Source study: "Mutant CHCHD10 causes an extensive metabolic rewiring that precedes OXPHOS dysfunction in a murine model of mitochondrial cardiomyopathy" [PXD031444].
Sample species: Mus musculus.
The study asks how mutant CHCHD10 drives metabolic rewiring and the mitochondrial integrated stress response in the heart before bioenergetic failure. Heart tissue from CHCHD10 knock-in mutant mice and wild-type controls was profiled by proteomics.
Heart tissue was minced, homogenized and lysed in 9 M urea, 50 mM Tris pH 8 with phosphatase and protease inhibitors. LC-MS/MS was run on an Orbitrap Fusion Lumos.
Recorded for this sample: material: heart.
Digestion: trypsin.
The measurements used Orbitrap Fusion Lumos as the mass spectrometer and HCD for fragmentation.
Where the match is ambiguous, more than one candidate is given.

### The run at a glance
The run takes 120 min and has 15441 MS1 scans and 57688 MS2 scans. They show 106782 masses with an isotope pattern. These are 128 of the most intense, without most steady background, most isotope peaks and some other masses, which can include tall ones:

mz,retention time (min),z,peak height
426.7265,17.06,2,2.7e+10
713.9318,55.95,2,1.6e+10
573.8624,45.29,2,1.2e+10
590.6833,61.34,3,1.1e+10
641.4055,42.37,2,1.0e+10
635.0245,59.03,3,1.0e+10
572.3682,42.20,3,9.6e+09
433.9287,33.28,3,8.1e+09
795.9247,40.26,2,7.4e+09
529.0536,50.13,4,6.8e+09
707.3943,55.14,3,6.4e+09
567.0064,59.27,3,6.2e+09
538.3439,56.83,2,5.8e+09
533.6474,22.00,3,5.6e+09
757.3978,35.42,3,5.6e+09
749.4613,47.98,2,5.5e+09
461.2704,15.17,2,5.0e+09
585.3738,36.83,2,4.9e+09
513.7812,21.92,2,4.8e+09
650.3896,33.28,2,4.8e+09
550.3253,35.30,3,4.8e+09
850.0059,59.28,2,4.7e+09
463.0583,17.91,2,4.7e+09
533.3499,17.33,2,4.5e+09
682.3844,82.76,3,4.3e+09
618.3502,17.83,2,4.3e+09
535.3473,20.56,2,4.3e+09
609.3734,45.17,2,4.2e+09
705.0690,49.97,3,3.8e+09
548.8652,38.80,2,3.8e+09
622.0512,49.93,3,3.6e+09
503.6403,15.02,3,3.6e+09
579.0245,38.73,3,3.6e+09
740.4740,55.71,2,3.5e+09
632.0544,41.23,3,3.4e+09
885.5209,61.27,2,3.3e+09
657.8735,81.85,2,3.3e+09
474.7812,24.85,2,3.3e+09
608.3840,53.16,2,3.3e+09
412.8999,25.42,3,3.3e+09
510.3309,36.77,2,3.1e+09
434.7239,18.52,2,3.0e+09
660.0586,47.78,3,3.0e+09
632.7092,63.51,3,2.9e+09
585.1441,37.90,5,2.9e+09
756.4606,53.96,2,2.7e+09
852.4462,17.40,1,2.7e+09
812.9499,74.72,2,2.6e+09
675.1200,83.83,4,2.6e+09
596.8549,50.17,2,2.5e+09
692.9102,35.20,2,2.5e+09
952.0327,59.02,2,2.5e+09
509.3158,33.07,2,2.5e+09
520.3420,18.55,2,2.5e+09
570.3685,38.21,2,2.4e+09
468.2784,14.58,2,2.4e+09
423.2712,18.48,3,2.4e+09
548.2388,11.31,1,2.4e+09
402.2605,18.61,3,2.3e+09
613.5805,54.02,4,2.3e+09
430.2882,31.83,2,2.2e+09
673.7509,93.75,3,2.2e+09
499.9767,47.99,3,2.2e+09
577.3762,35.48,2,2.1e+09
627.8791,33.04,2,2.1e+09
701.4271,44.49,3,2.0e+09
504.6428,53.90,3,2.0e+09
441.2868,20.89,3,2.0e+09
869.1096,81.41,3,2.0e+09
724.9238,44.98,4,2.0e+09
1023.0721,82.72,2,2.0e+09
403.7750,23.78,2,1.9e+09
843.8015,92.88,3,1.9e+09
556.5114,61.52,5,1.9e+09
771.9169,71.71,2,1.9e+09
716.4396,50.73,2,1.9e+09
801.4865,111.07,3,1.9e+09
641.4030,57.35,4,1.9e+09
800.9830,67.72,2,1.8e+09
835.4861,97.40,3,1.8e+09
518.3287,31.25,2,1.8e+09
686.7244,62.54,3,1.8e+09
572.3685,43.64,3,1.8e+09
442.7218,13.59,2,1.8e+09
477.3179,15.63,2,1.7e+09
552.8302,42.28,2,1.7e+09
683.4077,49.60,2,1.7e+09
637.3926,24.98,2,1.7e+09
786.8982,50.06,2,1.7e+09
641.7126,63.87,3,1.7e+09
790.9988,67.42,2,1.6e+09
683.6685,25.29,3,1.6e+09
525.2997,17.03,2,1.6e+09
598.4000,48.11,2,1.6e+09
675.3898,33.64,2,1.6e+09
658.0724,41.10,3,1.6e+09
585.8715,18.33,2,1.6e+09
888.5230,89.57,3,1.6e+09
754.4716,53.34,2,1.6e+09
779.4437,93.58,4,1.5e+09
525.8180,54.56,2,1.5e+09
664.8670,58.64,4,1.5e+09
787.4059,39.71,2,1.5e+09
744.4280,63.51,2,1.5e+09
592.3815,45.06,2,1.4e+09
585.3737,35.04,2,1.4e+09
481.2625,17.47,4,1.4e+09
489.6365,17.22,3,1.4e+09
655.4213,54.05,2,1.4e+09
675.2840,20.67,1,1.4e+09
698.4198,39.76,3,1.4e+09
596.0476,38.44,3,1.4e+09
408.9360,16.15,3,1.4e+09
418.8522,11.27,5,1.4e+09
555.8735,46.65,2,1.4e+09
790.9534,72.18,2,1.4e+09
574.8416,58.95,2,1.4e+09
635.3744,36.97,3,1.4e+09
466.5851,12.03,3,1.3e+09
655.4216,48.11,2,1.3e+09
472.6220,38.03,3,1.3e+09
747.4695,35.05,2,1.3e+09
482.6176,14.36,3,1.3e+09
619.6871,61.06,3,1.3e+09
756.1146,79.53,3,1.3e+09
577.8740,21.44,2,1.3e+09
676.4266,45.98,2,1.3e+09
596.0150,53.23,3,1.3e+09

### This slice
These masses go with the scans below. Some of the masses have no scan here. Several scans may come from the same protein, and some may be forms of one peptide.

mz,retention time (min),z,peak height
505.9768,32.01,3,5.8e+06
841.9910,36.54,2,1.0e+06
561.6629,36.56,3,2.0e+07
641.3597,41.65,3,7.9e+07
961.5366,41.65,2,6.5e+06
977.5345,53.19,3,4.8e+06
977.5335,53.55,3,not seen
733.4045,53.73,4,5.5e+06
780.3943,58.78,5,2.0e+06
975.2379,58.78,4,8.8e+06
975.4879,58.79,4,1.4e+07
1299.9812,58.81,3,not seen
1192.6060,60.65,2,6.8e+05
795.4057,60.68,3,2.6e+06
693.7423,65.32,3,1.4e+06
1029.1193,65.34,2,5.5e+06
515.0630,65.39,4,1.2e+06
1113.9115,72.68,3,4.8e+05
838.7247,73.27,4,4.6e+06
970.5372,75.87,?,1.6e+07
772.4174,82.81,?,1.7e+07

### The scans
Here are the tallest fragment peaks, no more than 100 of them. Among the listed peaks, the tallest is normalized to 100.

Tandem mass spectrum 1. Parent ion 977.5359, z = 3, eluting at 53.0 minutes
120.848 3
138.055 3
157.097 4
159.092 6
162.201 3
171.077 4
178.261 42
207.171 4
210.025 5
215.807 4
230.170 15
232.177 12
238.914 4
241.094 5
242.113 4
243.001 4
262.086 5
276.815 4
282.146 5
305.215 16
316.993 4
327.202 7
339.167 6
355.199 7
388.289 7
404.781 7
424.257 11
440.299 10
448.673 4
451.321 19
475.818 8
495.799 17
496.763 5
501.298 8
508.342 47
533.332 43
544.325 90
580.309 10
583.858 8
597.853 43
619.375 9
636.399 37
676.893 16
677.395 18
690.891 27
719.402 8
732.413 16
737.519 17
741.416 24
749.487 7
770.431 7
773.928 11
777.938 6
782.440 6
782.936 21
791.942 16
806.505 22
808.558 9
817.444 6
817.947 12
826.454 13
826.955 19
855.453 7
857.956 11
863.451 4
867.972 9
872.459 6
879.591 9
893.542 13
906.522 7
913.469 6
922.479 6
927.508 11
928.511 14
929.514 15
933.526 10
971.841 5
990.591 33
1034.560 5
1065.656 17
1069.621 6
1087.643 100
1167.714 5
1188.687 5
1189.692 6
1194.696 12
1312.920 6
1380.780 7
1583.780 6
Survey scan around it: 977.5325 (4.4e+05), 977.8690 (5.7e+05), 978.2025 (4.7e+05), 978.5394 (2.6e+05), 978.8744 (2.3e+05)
Best match: (tmtpro)-K(tmtpro)AAADEWTTC(cam)TPPSGLQGK(tmtpro)
Conf.: secure
From: Titin (Ttn, A2ASS6)
Marked peaks: y1 at 451.321 | y2 at 508.342 | y3 at 636.399 | y4 at 749.487 | y5 at 806.505 | y6 at 893.542 | y7 at 990.591 | y7++ at 495.799 | y8 at 1087.643 | y8++ at 544.325 | y9 at 1188.687 | b1 at 737.519 | b2 at 808.558 | b2++ at 404.781 | b3 at 879.591 | b3++ at 440.299 | b4++ at 475.818 | b5 at 1065.656 | b5++ at 533.332 | b6 at 1194.696 | b6++ at 597.853 | b7 at 1380.780 | b7++ at 690.891 | b8++ at 741.416 | b9++ at 791.942 | b11++ at 922.479 | y3-NH3 at 619.375 | b8-H2O++ at 732.413 | b9-H2O++ at 782.936 | b11-H2O++ at 913.469 | internal PSG at 242.113 | internal TC(cam) at 262.086 | internal PPS at 282.146 | internal PPSG at 339.167 | internal PSGL at 355.199 | internal PPSGLQ at 580.309 | imm W at 159.092 | tag ion at 305.215 | y9 isotope at 1189.692

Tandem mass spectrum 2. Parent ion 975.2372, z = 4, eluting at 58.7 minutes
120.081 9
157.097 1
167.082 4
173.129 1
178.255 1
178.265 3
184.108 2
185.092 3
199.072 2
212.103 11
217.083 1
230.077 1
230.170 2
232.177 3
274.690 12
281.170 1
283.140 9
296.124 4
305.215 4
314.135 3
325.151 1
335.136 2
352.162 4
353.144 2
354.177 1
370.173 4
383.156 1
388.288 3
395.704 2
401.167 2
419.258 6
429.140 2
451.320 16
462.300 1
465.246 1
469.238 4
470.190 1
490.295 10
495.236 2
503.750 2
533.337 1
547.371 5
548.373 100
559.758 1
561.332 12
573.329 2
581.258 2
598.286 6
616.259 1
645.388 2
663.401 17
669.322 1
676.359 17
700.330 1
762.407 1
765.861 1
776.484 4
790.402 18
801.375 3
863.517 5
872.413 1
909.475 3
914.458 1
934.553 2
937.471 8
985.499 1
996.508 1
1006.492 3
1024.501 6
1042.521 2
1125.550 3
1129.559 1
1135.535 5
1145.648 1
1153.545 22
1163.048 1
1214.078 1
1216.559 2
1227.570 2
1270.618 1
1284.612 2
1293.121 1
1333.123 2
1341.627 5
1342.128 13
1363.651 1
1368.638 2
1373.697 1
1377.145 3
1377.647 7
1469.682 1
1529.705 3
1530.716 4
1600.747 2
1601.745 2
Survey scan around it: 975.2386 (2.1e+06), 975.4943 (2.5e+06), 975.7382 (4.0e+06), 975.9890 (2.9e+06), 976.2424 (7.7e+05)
Best match: (tmtpro)-NAADNFSEPSESSGAITARDEIDAPNASLDPK(tmtpro)
Conf.: secure
From: Titin (Ttn, A2ASS6)
Marked peaks: y1 at 451.320 | y2 at 548.373 | y2++ at 274.690 | y3 at 663.401 | y4 at 776.484 | y5 at 863.517 | y6 at 934.553 | y8 at 1145.648 | y8++ at 573.329 | b1 at 419.258 | b2 at 490.295 | b3 at 561.332 | b4 at 676.359 | b5 at 790.402 | b6 at 937.471 | b7 at 1024.501 | b8 at 1153.545 | b20++ at 1163.048 | b21++ at 1227.570 | b23++ at 1341.627 | b24++ at 1377.145 | y3-H2O at 645.388 | b7-H2O at 1006.492 | b8-H2O at 1135.535 | b23-NH3++ at 1333.123 | b24-NH3++ at 1368.638 | a2 at 462.300 | a3 at 533.337 | a5 at 762.407 | a6 at 909.475 | a7 at 996.508 | a8 at 1125.550 | internal PS-CO at 157.097 | internal PS-H2O at 167.082 | internal PN-CO at 184.108 | internal PS at 185.092 | internal SE-H2O at 199.072 | internal PN at 212.103 | internal SE at 217.083 | internal DN at 230.077 | internal APN at 283.140 | internal SEP-H2O at 296.124 | internal SEP at 314.135 | internal APNA at 354.177 | internal PNAS at 370.173 | internal SEPS at 401.167 | internal PNASLD at 598.286 | imm F at 120.081 | tag ion at 305.215 | b23++ isotope at 1342.128 | b24++ isotope at 1377.647

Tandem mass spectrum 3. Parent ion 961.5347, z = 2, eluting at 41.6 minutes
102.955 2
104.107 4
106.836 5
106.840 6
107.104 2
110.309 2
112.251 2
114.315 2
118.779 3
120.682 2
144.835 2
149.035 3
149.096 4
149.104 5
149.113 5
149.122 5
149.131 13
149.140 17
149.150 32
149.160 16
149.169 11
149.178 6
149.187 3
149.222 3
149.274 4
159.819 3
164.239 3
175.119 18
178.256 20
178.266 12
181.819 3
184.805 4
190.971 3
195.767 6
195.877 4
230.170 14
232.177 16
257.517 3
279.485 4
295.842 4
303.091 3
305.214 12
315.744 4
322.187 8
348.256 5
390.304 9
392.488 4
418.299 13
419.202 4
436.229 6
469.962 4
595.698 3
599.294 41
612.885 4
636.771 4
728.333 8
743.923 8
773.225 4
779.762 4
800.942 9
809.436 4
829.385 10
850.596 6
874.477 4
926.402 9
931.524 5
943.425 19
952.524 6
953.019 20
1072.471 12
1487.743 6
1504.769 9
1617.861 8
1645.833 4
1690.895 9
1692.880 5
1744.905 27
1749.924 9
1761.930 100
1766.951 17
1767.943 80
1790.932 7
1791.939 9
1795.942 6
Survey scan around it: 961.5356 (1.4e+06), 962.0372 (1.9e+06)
Best match: (tmtpro)-LK(tmtpro)ENTEYNFR
Conf.: secure
From: Titin (Ttn, A2ASS6)
Marked peaks: y1 at 175.119 | y2 at 322.187 | y3 at 436.229 | y4 at 599.294 | y5 at 728.333 | y6 at 829.385 | y7 at 943.425 | y8 at 1072.471 | y9 at 1504.769 | b1 at 418.299 | b2 at 850.596 | b7++ at 743.923 | b8++ at 800.942 | b9++ at 874.477 | y3-NH3 at 419.202 | y7-NH3 at 926.402 | y9-NH3 at 1487.743 | a1 at 390.304 | parent-H2O++ at 952.524 | parent-NH3++ at 953.019 | tag ion at 305.214

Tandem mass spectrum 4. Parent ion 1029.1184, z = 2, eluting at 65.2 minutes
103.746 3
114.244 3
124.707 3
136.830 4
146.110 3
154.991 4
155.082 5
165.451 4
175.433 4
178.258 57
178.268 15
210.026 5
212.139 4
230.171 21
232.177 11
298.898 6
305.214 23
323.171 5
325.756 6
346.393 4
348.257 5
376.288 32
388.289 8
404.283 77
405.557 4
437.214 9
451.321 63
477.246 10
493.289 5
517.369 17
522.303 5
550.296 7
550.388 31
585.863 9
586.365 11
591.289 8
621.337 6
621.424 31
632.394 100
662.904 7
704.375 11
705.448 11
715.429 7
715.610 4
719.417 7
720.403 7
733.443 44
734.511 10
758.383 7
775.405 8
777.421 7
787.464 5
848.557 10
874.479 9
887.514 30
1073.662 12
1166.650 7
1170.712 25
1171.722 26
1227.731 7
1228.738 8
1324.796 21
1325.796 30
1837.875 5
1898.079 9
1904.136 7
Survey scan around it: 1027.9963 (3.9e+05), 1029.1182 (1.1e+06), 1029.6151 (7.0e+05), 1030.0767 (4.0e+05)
Best match: (tmtpro)-VLDTPGPPQNLAVK(tmtpro)
Conf.: secure
From: Titin (Ttn, A2ASS6)
Marked peaks: y1 at 451.321 | y2 at 550.388 | y3 at 621.424 | y4 at 734.511 | y5 at 848.557 | y7 at 1073.662 | y8 at 1170.712 | y8++ at 585.863 | y9 at 1227.731 | y10 at 1324.796 | y10++ at 662.904 | b1 at 404.283 | b2 at 517.369 | b3 at 632.394 | b4 at 733.443 | b6 at 887.514 | b4-H2O at 715.429 | a1 at 376.288 | a4 at 705.448 | internal PG at 155.082 | internal PPQ at 323.171 | internal PPQN at 437.214 | internal PGPPQ at 477.246 | internal PPQNL at 550.296 | internal PGPPQN at 591.289 | internal PPQNLA at 621.337 | tag ion at 305.214 | y8++ isotope at 586.365 | y8 isotope at 1171.722 | y9 isotope at 1228.738 | y10 isotope at 1325.796

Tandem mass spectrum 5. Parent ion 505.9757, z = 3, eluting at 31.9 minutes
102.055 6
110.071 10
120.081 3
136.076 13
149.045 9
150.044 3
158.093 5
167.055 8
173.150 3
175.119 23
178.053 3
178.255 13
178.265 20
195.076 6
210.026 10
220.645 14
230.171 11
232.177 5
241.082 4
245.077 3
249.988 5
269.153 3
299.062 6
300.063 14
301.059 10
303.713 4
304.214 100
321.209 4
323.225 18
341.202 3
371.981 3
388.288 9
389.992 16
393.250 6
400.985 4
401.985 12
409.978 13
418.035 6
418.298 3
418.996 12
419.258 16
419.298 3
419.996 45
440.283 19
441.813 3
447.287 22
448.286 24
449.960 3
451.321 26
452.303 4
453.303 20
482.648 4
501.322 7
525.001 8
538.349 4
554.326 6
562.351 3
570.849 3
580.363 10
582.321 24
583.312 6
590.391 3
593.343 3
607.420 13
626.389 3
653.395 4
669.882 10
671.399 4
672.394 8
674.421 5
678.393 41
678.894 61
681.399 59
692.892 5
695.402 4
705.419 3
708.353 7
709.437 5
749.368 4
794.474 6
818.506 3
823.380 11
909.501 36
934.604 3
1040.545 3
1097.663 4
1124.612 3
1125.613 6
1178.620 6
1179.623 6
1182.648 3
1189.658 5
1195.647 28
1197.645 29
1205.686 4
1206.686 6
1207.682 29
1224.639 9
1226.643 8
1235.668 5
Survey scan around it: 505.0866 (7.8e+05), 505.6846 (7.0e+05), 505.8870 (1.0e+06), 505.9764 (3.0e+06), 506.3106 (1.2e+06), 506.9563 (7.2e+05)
Best match: (tmtpro)-NYVIDK(tmtpro)R
Conf.: secure
From: Titin (Ttn, A2ASS6)
Marked peaks: y1 at 175.119 | y2 at 607.420 | y2++ at 304.214 | y5 at 934.604 | y6 at 1097.663 | b1 at 419.258 | b2 at 582.321 | b4 at 794.474 | b5 at 909.501 | b6++ at 671.399 | y1-NH3 at 158.093 | y2-NH3 at 590.391 | y3-NH3 at 705.419 | y4-NH3 at 818.506 | a2 at 554.326 | a3 at 653.395 | imm Y at 136.076

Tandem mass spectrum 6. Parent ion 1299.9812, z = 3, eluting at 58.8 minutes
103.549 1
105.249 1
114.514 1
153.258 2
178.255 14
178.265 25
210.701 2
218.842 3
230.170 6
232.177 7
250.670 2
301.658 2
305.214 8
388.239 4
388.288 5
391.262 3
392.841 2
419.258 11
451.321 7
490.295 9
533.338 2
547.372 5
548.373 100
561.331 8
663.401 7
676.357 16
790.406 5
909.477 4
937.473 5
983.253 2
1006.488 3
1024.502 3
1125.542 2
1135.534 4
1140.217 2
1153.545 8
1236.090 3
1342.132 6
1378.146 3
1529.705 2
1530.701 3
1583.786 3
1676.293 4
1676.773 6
The same neutral mass as scan 2, in a different charge state and at about the same time. Recurring here: scan 2's b4, b5, b6, b7, b8, y1, y2 and y3.
Best match: (tmtpro)-NAADNFSEPSESSGAITARDEIDAPNASLDPK(tmtpro)
Conf.: probable
From: Titin (Ttn, A2ASS6)
Marked peaks: y1 at 451.321 | y2 at 548.373 | y3 at 663.401 | b1 at 419.258 | b2 at 490.295 | b3 at 561.331 | b4 at 676.357 | b5 at 790.406 | b6 at 937.473 | b7 at 1024.502 | b8 at 1153.545 | b7-H2O at 1006.488 | b8-H2O at 1135.534 | a1 at 391.262 | a3 at 533.338 | a6 at 909.477 | tag ion at 305.214

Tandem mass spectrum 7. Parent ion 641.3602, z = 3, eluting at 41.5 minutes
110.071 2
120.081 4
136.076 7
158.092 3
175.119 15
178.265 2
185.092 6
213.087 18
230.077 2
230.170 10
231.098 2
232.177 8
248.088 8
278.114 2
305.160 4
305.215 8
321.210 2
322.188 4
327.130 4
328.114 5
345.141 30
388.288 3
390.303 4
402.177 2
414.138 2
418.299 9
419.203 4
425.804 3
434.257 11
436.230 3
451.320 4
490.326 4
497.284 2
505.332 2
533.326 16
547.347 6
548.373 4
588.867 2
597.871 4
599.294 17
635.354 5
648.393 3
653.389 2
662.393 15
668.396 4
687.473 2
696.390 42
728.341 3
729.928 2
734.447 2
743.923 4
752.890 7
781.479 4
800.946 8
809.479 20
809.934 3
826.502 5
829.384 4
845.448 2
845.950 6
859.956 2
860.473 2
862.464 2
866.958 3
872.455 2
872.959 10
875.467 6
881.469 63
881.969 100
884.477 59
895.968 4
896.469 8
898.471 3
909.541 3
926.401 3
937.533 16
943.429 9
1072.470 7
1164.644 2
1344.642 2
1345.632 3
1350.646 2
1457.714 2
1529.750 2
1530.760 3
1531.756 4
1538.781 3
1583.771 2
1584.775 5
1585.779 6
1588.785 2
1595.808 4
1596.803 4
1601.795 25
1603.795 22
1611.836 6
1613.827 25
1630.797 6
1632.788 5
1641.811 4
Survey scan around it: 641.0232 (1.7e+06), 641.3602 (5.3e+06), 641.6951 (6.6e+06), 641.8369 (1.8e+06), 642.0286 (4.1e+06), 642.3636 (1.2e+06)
Same neutral mass as scan 3, in a different charge state and at about the same time. Recurring here: that scan's y1, y2, y3, y4, y5, y6, y7 and y8.
Best match: (tmtpro)-LK(tmtpro)ENTEYNFR
Conf.: secure
From: Titin (Ttn, A2ASS6)
Marked peaks: y1 at 175.119 | y2 at 322.188 | y3 at 436.230 | y4 at 599.294 | y5 at 728.341 | y6 at 829.384 | y7 at 943.429 | y8 at 1072.470 | y9++ at 752.890 | b1 at 418.299 | b2++ at 425.804 | b3++ at 490.326 | b4++ at 547.347 | b5++ at 597.871 | b6++ at 662.393 | b7++ at 743.923 | b8++ at 800.946 | y1-NH3 at 158.092 | y2-NH3 at 305.160 | y3-NH3 at 419.203 | y7-NH3 at 926.401 | b5-H2O++ at 588.867 | b6-H2O++ at 653.389 | a1 at 390.303 | parent-H2O+++ at 635.354 | imm F at 120.081 | imm Y at 136.076 | tag ion at 305.215

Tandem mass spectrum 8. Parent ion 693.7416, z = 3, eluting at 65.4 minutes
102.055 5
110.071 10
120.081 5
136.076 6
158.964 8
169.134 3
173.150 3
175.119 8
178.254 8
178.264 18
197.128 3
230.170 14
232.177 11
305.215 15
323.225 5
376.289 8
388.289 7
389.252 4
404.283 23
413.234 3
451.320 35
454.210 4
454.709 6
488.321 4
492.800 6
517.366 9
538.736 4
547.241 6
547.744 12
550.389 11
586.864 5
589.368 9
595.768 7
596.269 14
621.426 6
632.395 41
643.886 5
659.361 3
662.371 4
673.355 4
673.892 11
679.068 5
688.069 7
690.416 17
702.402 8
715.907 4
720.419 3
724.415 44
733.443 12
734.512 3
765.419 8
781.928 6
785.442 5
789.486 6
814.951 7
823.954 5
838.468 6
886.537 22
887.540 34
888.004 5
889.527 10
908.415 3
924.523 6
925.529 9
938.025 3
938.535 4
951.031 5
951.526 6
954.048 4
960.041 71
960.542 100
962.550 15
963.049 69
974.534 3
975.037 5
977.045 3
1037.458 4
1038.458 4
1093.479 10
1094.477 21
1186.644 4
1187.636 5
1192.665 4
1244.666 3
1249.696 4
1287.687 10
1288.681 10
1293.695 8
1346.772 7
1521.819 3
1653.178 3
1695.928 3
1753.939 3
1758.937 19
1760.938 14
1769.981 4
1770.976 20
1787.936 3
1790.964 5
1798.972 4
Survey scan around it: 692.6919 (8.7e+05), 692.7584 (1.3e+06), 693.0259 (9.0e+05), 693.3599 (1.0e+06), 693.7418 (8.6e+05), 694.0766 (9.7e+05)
Best match: unidentified

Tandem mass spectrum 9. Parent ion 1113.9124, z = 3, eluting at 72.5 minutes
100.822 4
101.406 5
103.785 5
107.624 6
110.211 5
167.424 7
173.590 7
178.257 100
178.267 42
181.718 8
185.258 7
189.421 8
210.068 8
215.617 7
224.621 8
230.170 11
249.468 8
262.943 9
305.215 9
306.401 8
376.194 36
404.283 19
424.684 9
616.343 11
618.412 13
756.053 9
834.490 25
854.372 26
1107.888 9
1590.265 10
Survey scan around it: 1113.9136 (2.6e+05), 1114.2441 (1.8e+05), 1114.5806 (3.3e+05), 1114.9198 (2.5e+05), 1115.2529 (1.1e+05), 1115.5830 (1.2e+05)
Best match: (tmtpro)-VTLTDVSQTSASLMWEK(tmtpro)PEHDGGSR
Conf.: uncertain
From: Titin (Ttn, A2ASS6), if the peptide is right
Marked peaks: y4 at 376.194 | y8 at 854.372 | b1 at 404.283 | b3 at 618.412 | b5 at 834.490 | tag ion at 305.215

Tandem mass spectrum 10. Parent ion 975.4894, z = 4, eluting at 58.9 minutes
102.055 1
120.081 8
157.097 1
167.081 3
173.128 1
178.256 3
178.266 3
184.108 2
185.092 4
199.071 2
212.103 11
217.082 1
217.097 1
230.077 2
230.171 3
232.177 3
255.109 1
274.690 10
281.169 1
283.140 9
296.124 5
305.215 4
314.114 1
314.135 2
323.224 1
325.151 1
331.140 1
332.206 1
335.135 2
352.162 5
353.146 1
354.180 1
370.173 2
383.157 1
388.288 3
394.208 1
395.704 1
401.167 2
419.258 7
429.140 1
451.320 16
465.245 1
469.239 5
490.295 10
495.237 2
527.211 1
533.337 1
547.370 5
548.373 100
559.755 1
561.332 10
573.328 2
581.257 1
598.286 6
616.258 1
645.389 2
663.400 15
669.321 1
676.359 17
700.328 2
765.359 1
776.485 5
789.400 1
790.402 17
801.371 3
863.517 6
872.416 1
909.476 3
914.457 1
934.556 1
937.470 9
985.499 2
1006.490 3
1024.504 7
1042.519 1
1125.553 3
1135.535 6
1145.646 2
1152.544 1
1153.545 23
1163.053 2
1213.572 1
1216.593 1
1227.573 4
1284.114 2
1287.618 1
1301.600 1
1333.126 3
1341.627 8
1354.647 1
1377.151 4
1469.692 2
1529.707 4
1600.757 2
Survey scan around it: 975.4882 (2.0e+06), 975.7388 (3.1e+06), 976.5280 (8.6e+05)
Best match: (tmtpro)-NAADNFSEPSESSGAITARDEIDAPNASLDPK(tmtpro) isolated at M+1
Conf.: secure
From: Titin (Ttn, A2ASS6)
Marked peaks: y1 at 451.320 | y2 at 548.373 | y2++ at 274.690 | y3 at 663.400 | y3++ at 332.206 | y4 at 776.485 | y5 at 863.517 | y6 at 934.556 | y8 at 1145.646 | y8++ at 573.328 | b1 at 419.258 | b2 at 490.295 | b3 at 561.332 | b4 at 676.359 | b5 at 790.402 | b6 at 937.470 | b7 at 1024.504 | b8 at 1153.545 | b20++ at 1163.053 | b21++ at 1227.573 | b22++ at 1284.114 | b23++ at 1341.627 | b24++ at 1377.151 | y3-H2O at 645.389 | b7-H2O at 1006.490 | b8-H2O at 1135.535 | b23-NH3++ at 1333.126 | a3 at 533.337 | a6 at 909.476 | a8 at 1125.553 | internal PS-CO at 157.097 | internal PS-H2O at 167.081 | internal PN-CO at 184.108 | internal PS at 185.092 | internal SE-H2O at 199.071 | internal PN at 212.103 | internal SE at 217.082 | internal DN at 230.077 | internal APN at 283.140 | internal SEP-H2O at 296.124 | internal SEP at 314.135 | internal APNA at 354.180 | internal PNAS at 370.173 | internal SEPS at 401.167 | internal PNASLD at 598.286 | imm E at 102.055 | imm F at 120.081 | tag ion at 305.215

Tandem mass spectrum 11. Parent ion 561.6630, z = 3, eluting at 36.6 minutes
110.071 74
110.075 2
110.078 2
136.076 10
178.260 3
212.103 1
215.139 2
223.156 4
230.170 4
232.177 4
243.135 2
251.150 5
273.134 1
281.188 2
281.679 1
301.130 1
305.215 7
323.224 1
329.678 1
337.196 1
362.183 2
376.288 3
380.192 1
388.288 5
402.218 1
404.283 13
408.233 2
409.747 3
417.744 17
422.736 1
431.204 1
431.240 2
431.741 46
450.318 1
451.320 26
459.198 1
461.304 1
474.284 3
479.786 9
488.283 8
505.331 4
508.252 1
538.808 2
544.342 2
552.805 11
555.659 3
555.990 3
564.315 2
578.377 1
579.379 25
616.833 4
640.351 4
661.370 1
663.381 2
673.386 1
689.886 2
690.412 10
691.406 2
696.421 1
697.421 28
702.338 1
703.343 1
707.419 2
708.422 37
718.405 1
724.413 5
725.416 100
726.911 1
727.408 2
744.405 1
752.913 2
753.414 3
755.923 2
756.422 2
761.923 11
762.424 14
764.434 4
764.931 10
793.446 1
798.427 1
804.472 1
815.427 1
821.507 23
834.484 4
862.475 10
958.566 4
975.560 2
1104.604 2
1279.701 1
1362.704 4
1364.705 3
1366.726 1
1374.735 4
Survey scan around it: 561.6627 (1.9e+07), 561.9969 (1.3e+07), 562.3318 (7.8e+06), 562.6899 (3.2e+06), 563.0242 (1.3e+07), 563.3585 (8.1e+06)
Best match: (tmtpro)-VTGYHLEQK(tmtpro)
Conf.: secure
From: Titin (Ttn, A2ASS6)
Marked peaks: y1 at 451.320 | y2 at 579.379 | y3 at 708.422 | y4 at 821.507 | y5 at 958.566 | y5++ at 479.786 | y8 at 1279.701 | y8++ at 640.351 | b1 at 404.283 | b2 at 505.331 | b4 at 725.416 | b5 at 862.475 | b5++ at 431.741 | b6 at 975.560 | b6++ at 488.283 | b7 at 1104.604 | b7++ at 552.805 | b8++ at 616.833 | y2-NH3++ at 281.679 | y3-H2O at 690.412 | y4-NH3 at 804.472 | b3-H2O at 544.342 | b5-H2O++ at 422.736 | a1 at 376.288 | a4 at 697.421 | a5 at 834.484 | parent-H2O+++ at 555.659 | parent-NH3+++ at 555.990 | internal LE-CO at 215.139 | internal HL-CO at 223.156 | internal LE at 243.135 | internal HL at 251.150 | internal YH-CO at 273.134 | internal YH at 301.130 | internal HLE-H2O at 362.183 | internal HLE at 380.192 | internal TGYH at 459.198 | internal HLEQ at 508.252 | imm H at 110.071 | imm Y at 136.076 | tag ion at 305.215

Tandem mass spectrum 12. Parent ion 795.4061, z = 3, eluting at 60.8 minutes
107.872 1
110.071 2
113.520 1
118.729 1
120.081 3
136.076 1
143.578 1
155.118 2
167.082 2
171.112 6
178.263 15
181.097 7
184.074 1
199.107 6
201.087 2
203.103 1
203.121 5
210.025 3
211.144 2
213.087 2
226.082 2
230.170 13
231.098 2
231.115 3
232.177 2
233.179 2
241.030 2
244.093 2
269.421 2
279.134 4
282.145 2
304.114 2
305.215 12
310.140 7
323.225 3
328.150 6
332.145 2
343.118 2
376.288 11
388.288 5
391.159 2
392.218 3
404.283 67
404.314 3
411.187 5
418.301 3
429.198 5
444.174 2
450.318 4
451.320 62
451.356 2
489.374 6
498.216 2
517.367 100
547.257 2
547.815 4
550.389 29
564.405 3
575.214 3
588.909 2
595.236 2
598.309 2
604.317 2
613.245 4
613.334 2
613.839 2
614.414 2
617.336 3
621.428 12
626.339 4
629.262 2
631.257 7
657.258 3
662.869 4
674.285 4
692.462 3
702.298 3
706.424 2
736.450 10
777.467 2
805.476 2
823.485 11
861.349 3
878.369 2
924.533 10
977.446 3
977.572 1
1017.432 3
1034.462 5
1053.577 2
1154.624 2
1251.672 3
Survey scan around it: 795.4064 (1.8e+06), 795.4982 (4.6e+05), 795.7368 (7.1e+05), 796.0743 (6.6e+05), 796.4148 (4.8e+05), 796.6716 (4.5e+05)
Best match: VMAENEFGVGVPTETSDAVK(tmtpro)
Conf.: secure
From: Titin (Ttn, A2ASS6)
Marked peaks: y1 at 451.320 | y2 at 550.389 | y3 at 621.428 | y4 at 736.450 | y5 at 823.485 | y6 at 924.533 | y7 at 1053.577 | y8 at 1154.624 | y9 at 1251.672 | y9++ at 626.339 | b2 at 231.115 | b6 at 674.285 | b8 at 878.369 | b9 at 977.446 | b10 at 1034.462 | y5-H2O at 805.476 | y9-H2O++ at 617.336 | b6-NH3 at 657.258 | b8-NH3 at 861.349 | b10-NH3 at 1017.432 | a2 at 203.121 | internal TSD at 304.114 | internal PTE-H2O at 310.140 | internal PTE at 328.150 | internal TET at 332.145 | internal NEF at 391.159 | internal PTET at 429.198 | internal AENE at 444.174 | internal PTETSD at 631.257 | imm F at 120.081 | tag ion at 305.215

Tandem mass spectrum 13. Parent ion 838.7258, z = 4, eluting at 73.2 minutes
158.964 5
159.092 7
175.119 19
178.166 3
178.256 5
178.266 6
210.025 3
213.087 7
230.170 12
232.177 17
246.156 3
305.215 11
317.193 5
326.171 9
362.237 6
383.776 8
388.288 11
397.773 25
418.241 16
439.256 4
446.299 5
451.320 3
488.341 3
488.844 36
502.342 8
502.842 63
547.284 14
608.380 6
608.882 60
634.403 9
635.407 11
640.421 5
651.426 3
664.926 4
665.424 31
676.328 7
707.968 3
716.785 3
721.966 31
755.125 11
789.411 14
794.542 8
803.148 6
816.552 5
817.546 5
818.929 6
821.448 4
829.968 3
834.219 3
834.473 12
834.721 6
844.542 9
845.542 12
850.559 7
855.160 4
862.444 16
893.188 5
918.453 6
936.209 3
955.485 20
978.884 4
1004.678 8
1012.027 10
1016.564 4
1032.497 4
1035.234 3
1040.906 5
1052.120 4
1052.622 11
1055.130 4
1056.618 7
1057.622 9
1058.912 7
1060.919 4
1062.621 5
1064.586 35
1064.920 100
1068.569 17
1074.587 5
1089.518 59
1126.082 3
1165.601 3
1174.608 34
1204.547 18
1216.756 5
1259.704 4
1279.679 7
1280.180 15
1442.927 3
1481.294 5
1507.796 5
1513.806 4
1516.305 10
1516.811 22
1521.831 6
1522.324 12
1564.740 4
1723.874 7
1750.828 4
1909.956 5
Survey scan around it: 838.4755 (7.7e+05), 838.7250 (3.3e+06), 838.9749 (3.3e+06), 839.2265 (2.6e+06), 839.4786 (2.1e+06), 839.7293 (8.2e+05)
Best match: (tmtpro)-GK(tmtpro)PIPDIIWSK(tmtpro)DGNELEETAAR
Conf.: secure
From: Titin (Ttn, A2ASS6)
Marked peaks: y1 at 175.119 | y2 at 246.156 | y3 at 317.193 | y4 at 418.241 | y5 at 547.284 | y6 at 676.328 | y7 at 789.411 | y8 at 918.453 | y9 at 1032.497 | y10 at 1089.518 | y11 at 1204.547 | y12++ at 818.929 | y13 at 1723.874 | y13++ at 862.444 | y14 at 1909.956 | y14++ at 955.485 | y15++ at 1012.027 | y16++ at 1068.569 | y17++ at 1126.082 | y18++ at 1174.608 | y20++ at 1279.679 | b1 at 362.237 | b2 at 794.542 | b2++ at 397.773 | b3++ at 446.299 | b4 at 1004.678 | b4++ at 502.842 | b6 at 1216.756 | b6++ at 608.882 | b7++ at 665.424 | b8 at 1442.927 | b8++ at 721.966 | b11+++ at 716.785 | b12+++ at 755.125 | b15+++ at 855.160 | b18+++ at 978.884 | y18-H2O++ at 1165.601 | parent-H2O++++ at 834.219 | parent-NH3++++ at 834.473 | internal PD at 213.087 | internal IPD at 326.171 | internal IPDI at 439.256 | internal WSK(tmtpro)D at 821.448 | imm W at 159.092 | tag ion at 305.215 | parent-NH3++++ isotope at 834.721 | y20++ isotope at 1280.180

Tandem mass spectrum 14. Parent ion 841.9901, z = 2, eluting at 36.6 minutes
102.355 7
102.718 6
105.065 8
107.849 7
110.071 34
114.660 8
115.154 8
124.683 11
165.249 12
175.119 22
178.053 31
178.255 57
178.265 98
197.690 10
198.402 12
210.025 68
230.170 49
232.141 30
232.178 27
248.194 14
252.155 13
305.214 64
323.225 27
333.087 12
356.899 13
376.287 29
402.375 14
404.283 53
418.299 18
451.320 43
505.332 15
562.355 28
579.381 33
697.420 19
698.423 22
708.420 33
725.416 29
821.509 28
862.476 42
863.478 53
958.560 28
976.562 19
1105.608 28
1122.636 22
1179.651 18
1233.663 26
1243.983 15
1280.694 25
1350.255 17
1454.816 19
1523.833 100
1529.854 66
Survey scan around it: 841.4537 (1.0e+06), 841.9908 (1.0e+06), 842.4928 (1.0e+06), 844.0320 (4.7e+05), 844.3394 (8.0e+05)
The same neutral mass as scan 11, in a different charge state and at about the same time. Recurring here: that scan's b2, b4, b5, y1, y2, y3, y4 and y5.
Best match: (tmtpro)-VTGYHLEQK(tmtpro)
Conf.: secure
From: Titin (Ttn, A2ASS6)
Marked peaks: y1 at 451.320 | y2 at 579.381 | y3 at 708.420 | y4 at 821.509 | y5 at 958.560 | b1 at 404.283 | b2 at 505.332 | b3 at 562.355 | b4 at 725.416 | b5 at 862.476 | a1 at 376.287 | a4 at 697.420 | imm H at 110.071 | tag ion at 305.214

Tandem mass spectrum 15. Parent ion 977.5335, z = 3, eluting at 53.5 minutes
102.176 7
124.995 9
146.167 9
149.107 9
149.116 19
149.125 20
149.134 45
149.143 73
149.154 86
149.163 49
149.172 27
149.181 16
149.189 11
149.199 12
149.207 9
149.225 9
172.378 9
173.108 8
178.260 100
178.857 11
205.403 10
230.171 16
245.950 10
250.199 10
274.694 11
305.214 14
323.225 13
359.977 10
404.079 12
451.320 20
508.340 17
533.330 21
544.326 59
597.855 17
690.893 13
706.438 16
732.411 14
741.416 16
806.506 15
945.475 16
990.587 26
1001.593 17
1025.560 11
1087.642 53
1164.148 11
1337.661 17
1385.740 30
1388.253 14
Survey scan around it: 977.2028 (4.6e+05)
Same precursor as scan 1. Shared peaks include scan 1's b7++, b8++, y1, y2, y5, y7, y8 and y8++.
Best match: (tmtpro)-K(tmtpro)AAADEWTTC(cam)TPPSGLQGK(tmtpro)
Conf.: secure
From: Titin (Ttn, A2ASS6)
Marked peaks: y1 at 451.320 | y2 at 508.340 | y5 at 806.506 | y7 at 990.587 | y8 at 1087.642 | y8++ at 544.326 | b5++ at 533.330 | b6++ at 597.855 | b7++ at 690.893 | b8++ at 741.416 | b8-H2O++ at 732.411 | tag ion at 305.214

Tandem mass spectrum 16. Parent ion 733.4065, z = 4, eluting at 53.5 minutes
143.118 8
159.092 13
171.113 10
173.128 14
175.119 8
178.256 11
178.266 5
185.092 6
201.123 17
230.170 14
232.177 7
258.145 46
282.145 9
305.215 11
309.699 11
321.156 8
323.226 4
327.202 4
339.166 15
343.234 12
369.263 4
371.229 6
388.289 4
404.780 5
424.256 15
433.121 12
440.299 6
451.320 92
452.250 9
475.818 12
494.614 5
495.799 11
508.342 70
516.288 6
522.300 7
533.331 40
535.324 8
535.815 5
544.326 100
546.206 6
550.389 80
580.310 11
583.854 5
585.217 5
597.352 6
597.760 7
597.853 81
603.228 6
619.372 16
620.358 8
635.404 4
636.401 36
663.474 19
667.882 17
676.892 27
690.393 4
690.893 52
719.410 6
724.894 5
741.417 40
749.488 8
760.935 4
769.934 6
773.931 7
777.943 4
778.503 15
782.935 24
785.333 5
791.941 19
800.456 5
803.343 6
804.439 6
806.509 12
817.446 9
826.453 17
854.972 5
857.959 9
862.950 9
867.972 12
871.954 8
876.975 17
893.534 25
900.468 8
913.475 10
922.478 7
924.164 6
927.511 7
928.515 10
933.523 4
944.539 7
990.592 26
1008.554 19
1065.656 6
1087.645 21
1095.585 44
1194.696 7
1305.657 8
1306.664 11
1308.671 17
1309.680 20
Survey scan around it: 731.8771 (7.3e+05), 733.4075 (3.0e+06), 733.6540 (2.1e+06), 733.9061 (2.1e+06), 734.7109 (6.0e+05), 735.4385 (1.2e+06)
The same neutral mass as scan 1, in a different charge state and at about the same time. Shared peaks include that scan's y3, y4, y5, y6, y7, y7++, y8 and y8++.
Best match: (tmtpro)-K(tmtpro)AAADEWTTC(cam)TPPSGLQGK(tmtpro)
Conf.: secure
From: Titin (Ttn, A2ASS6)
Marked peaks: y1 at 451.320 | y2 at 508.342 | y3 at 636.401 | y4 at 749.488 | y5 at 806.509 | y6 at 893.534 | y7 at 990.592 | y7++ at 495.799 | y8 at 1087.645 | y8++ at 544.326 | b1++ at 369.263 | b2++ at 404.780 | b3++ at 440.299 | b4++ at 475.818 | b5 at 1065.656 | b5++ at 533.331 | b6 at 1194.696 | b6++ at 597.853 | b7++ at 690.893 | b8++ at 741.417 | b9++ at 791.941 | b10++ at 871.954 | b11++ at 922.478 | y3-NH3 at 619.372 | y8-H2O++ at 535.324 | y8-NH3++ at 535.815 | b9-H2O++ at 782.935 | b10-H2O++ at 862.950 | b11-H2O++ at 913.475 | internal GL-CO at 143.118 | internal GL at 171.113 | internal PS at 185.092 | internal SGL at 258.145 | internal PPS at 282.145 | internal PPSG at 339.166 | internal PPSGL at 452.250 | internal PPSGLQ at 580.310 | imm W at 159.092 | tag ion at 305.215

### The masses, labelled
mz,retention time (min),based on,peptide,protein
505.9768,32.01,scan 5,(tmtpro)-NYVIDK(tmtpro)R,Ttn
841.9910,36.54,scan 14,(tmtpro)-VTGYHLEQK(tmtpro),Ttn
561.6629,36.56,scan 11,(tmtpro)-VTGYHLEQK(tmtpro),Ttn
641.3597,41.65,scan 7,(tmtpro)-LK(tmtpro)ENTEYNFR,Ttn
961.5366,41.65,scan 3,(tmtpro)-LK(tmtpro)ENTEYNFR,Ttn
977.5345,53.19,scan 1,(tmtpro)-K(tmtpro)AAADEWTTC(cam)TPPSGLQGK(tmtpro),Ttn
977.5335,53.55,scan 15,(tmtpro)-K(tmtpro)AAADEWTTC(cam)TPPSGLQGK(tmtpro),Ttn
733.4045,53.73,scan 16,(tmtpro)-K(tmtpro)AAADEWTTC(cam)TPPSGLQGK(tmtpro),Ttn
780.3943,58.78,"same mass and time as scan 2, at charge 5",(tmtpro)-NAADNFSEPSESSGAITARDEIDAPNASLDPK(tmtpro),Ttn
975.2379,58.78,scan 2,(tmtpro)-NAADNFSEPSESSGAITARDEIDAPNASLDPK(tmtpro),Ttn
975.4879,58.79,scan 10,(tmtpro)-NAADNFSEPSESSGAITARDEIDAPNASLDPK(tmtpro) isolated at M+1,Ttn
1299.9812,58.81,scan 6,(tmtpro)-NAADNFSEPSESSGAITARDEIDAPNASLDPK(tmtpro),Ttn
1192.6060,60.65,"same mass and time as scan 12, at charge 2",VMAENEFGVGVPTETSDAVK(tmtpro),Ttn
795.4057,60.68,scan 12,VMAENEFGVGVPTETSDAVK(tmtpro),Ttn
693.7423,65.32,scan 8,unassigned,-
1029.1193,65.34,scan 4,(tmtpro)-VLDTPGPPQNLAVK(tmtpro),Ttn
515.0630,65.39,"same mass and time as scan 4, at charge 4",(tmtpro)-VLDTPGPPQNLAVK(tmtpro),Ttn
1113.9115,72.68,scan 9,(tmtpro)-VTLTDVSQTSASLMWEK(tmtpro)PEHDGGSR (uncertain),"Ttn, if the peptide is right"
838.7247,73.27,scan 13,(tmtpro)-GK(tmtpro)PIPDIIWSK(tmtpro)DGNELEETAAR,Ttn
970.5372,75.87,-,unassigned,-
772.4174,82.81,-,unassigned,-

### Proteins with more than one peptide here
- Scans 1, 2, 3, 4, 5, 6, 7, 10, 11, 12, 13, 14, 15 and 16: 8 peptides of Titin (Ttn, A2ASS6). These scans cover residues 25901-25914, 25938-25944, 25978-25997, 26325-26333, 26470-26501, 26522-26543, 26832-26850 and 26857-26866 of its 35213 residues. Scan 9 may belong here too.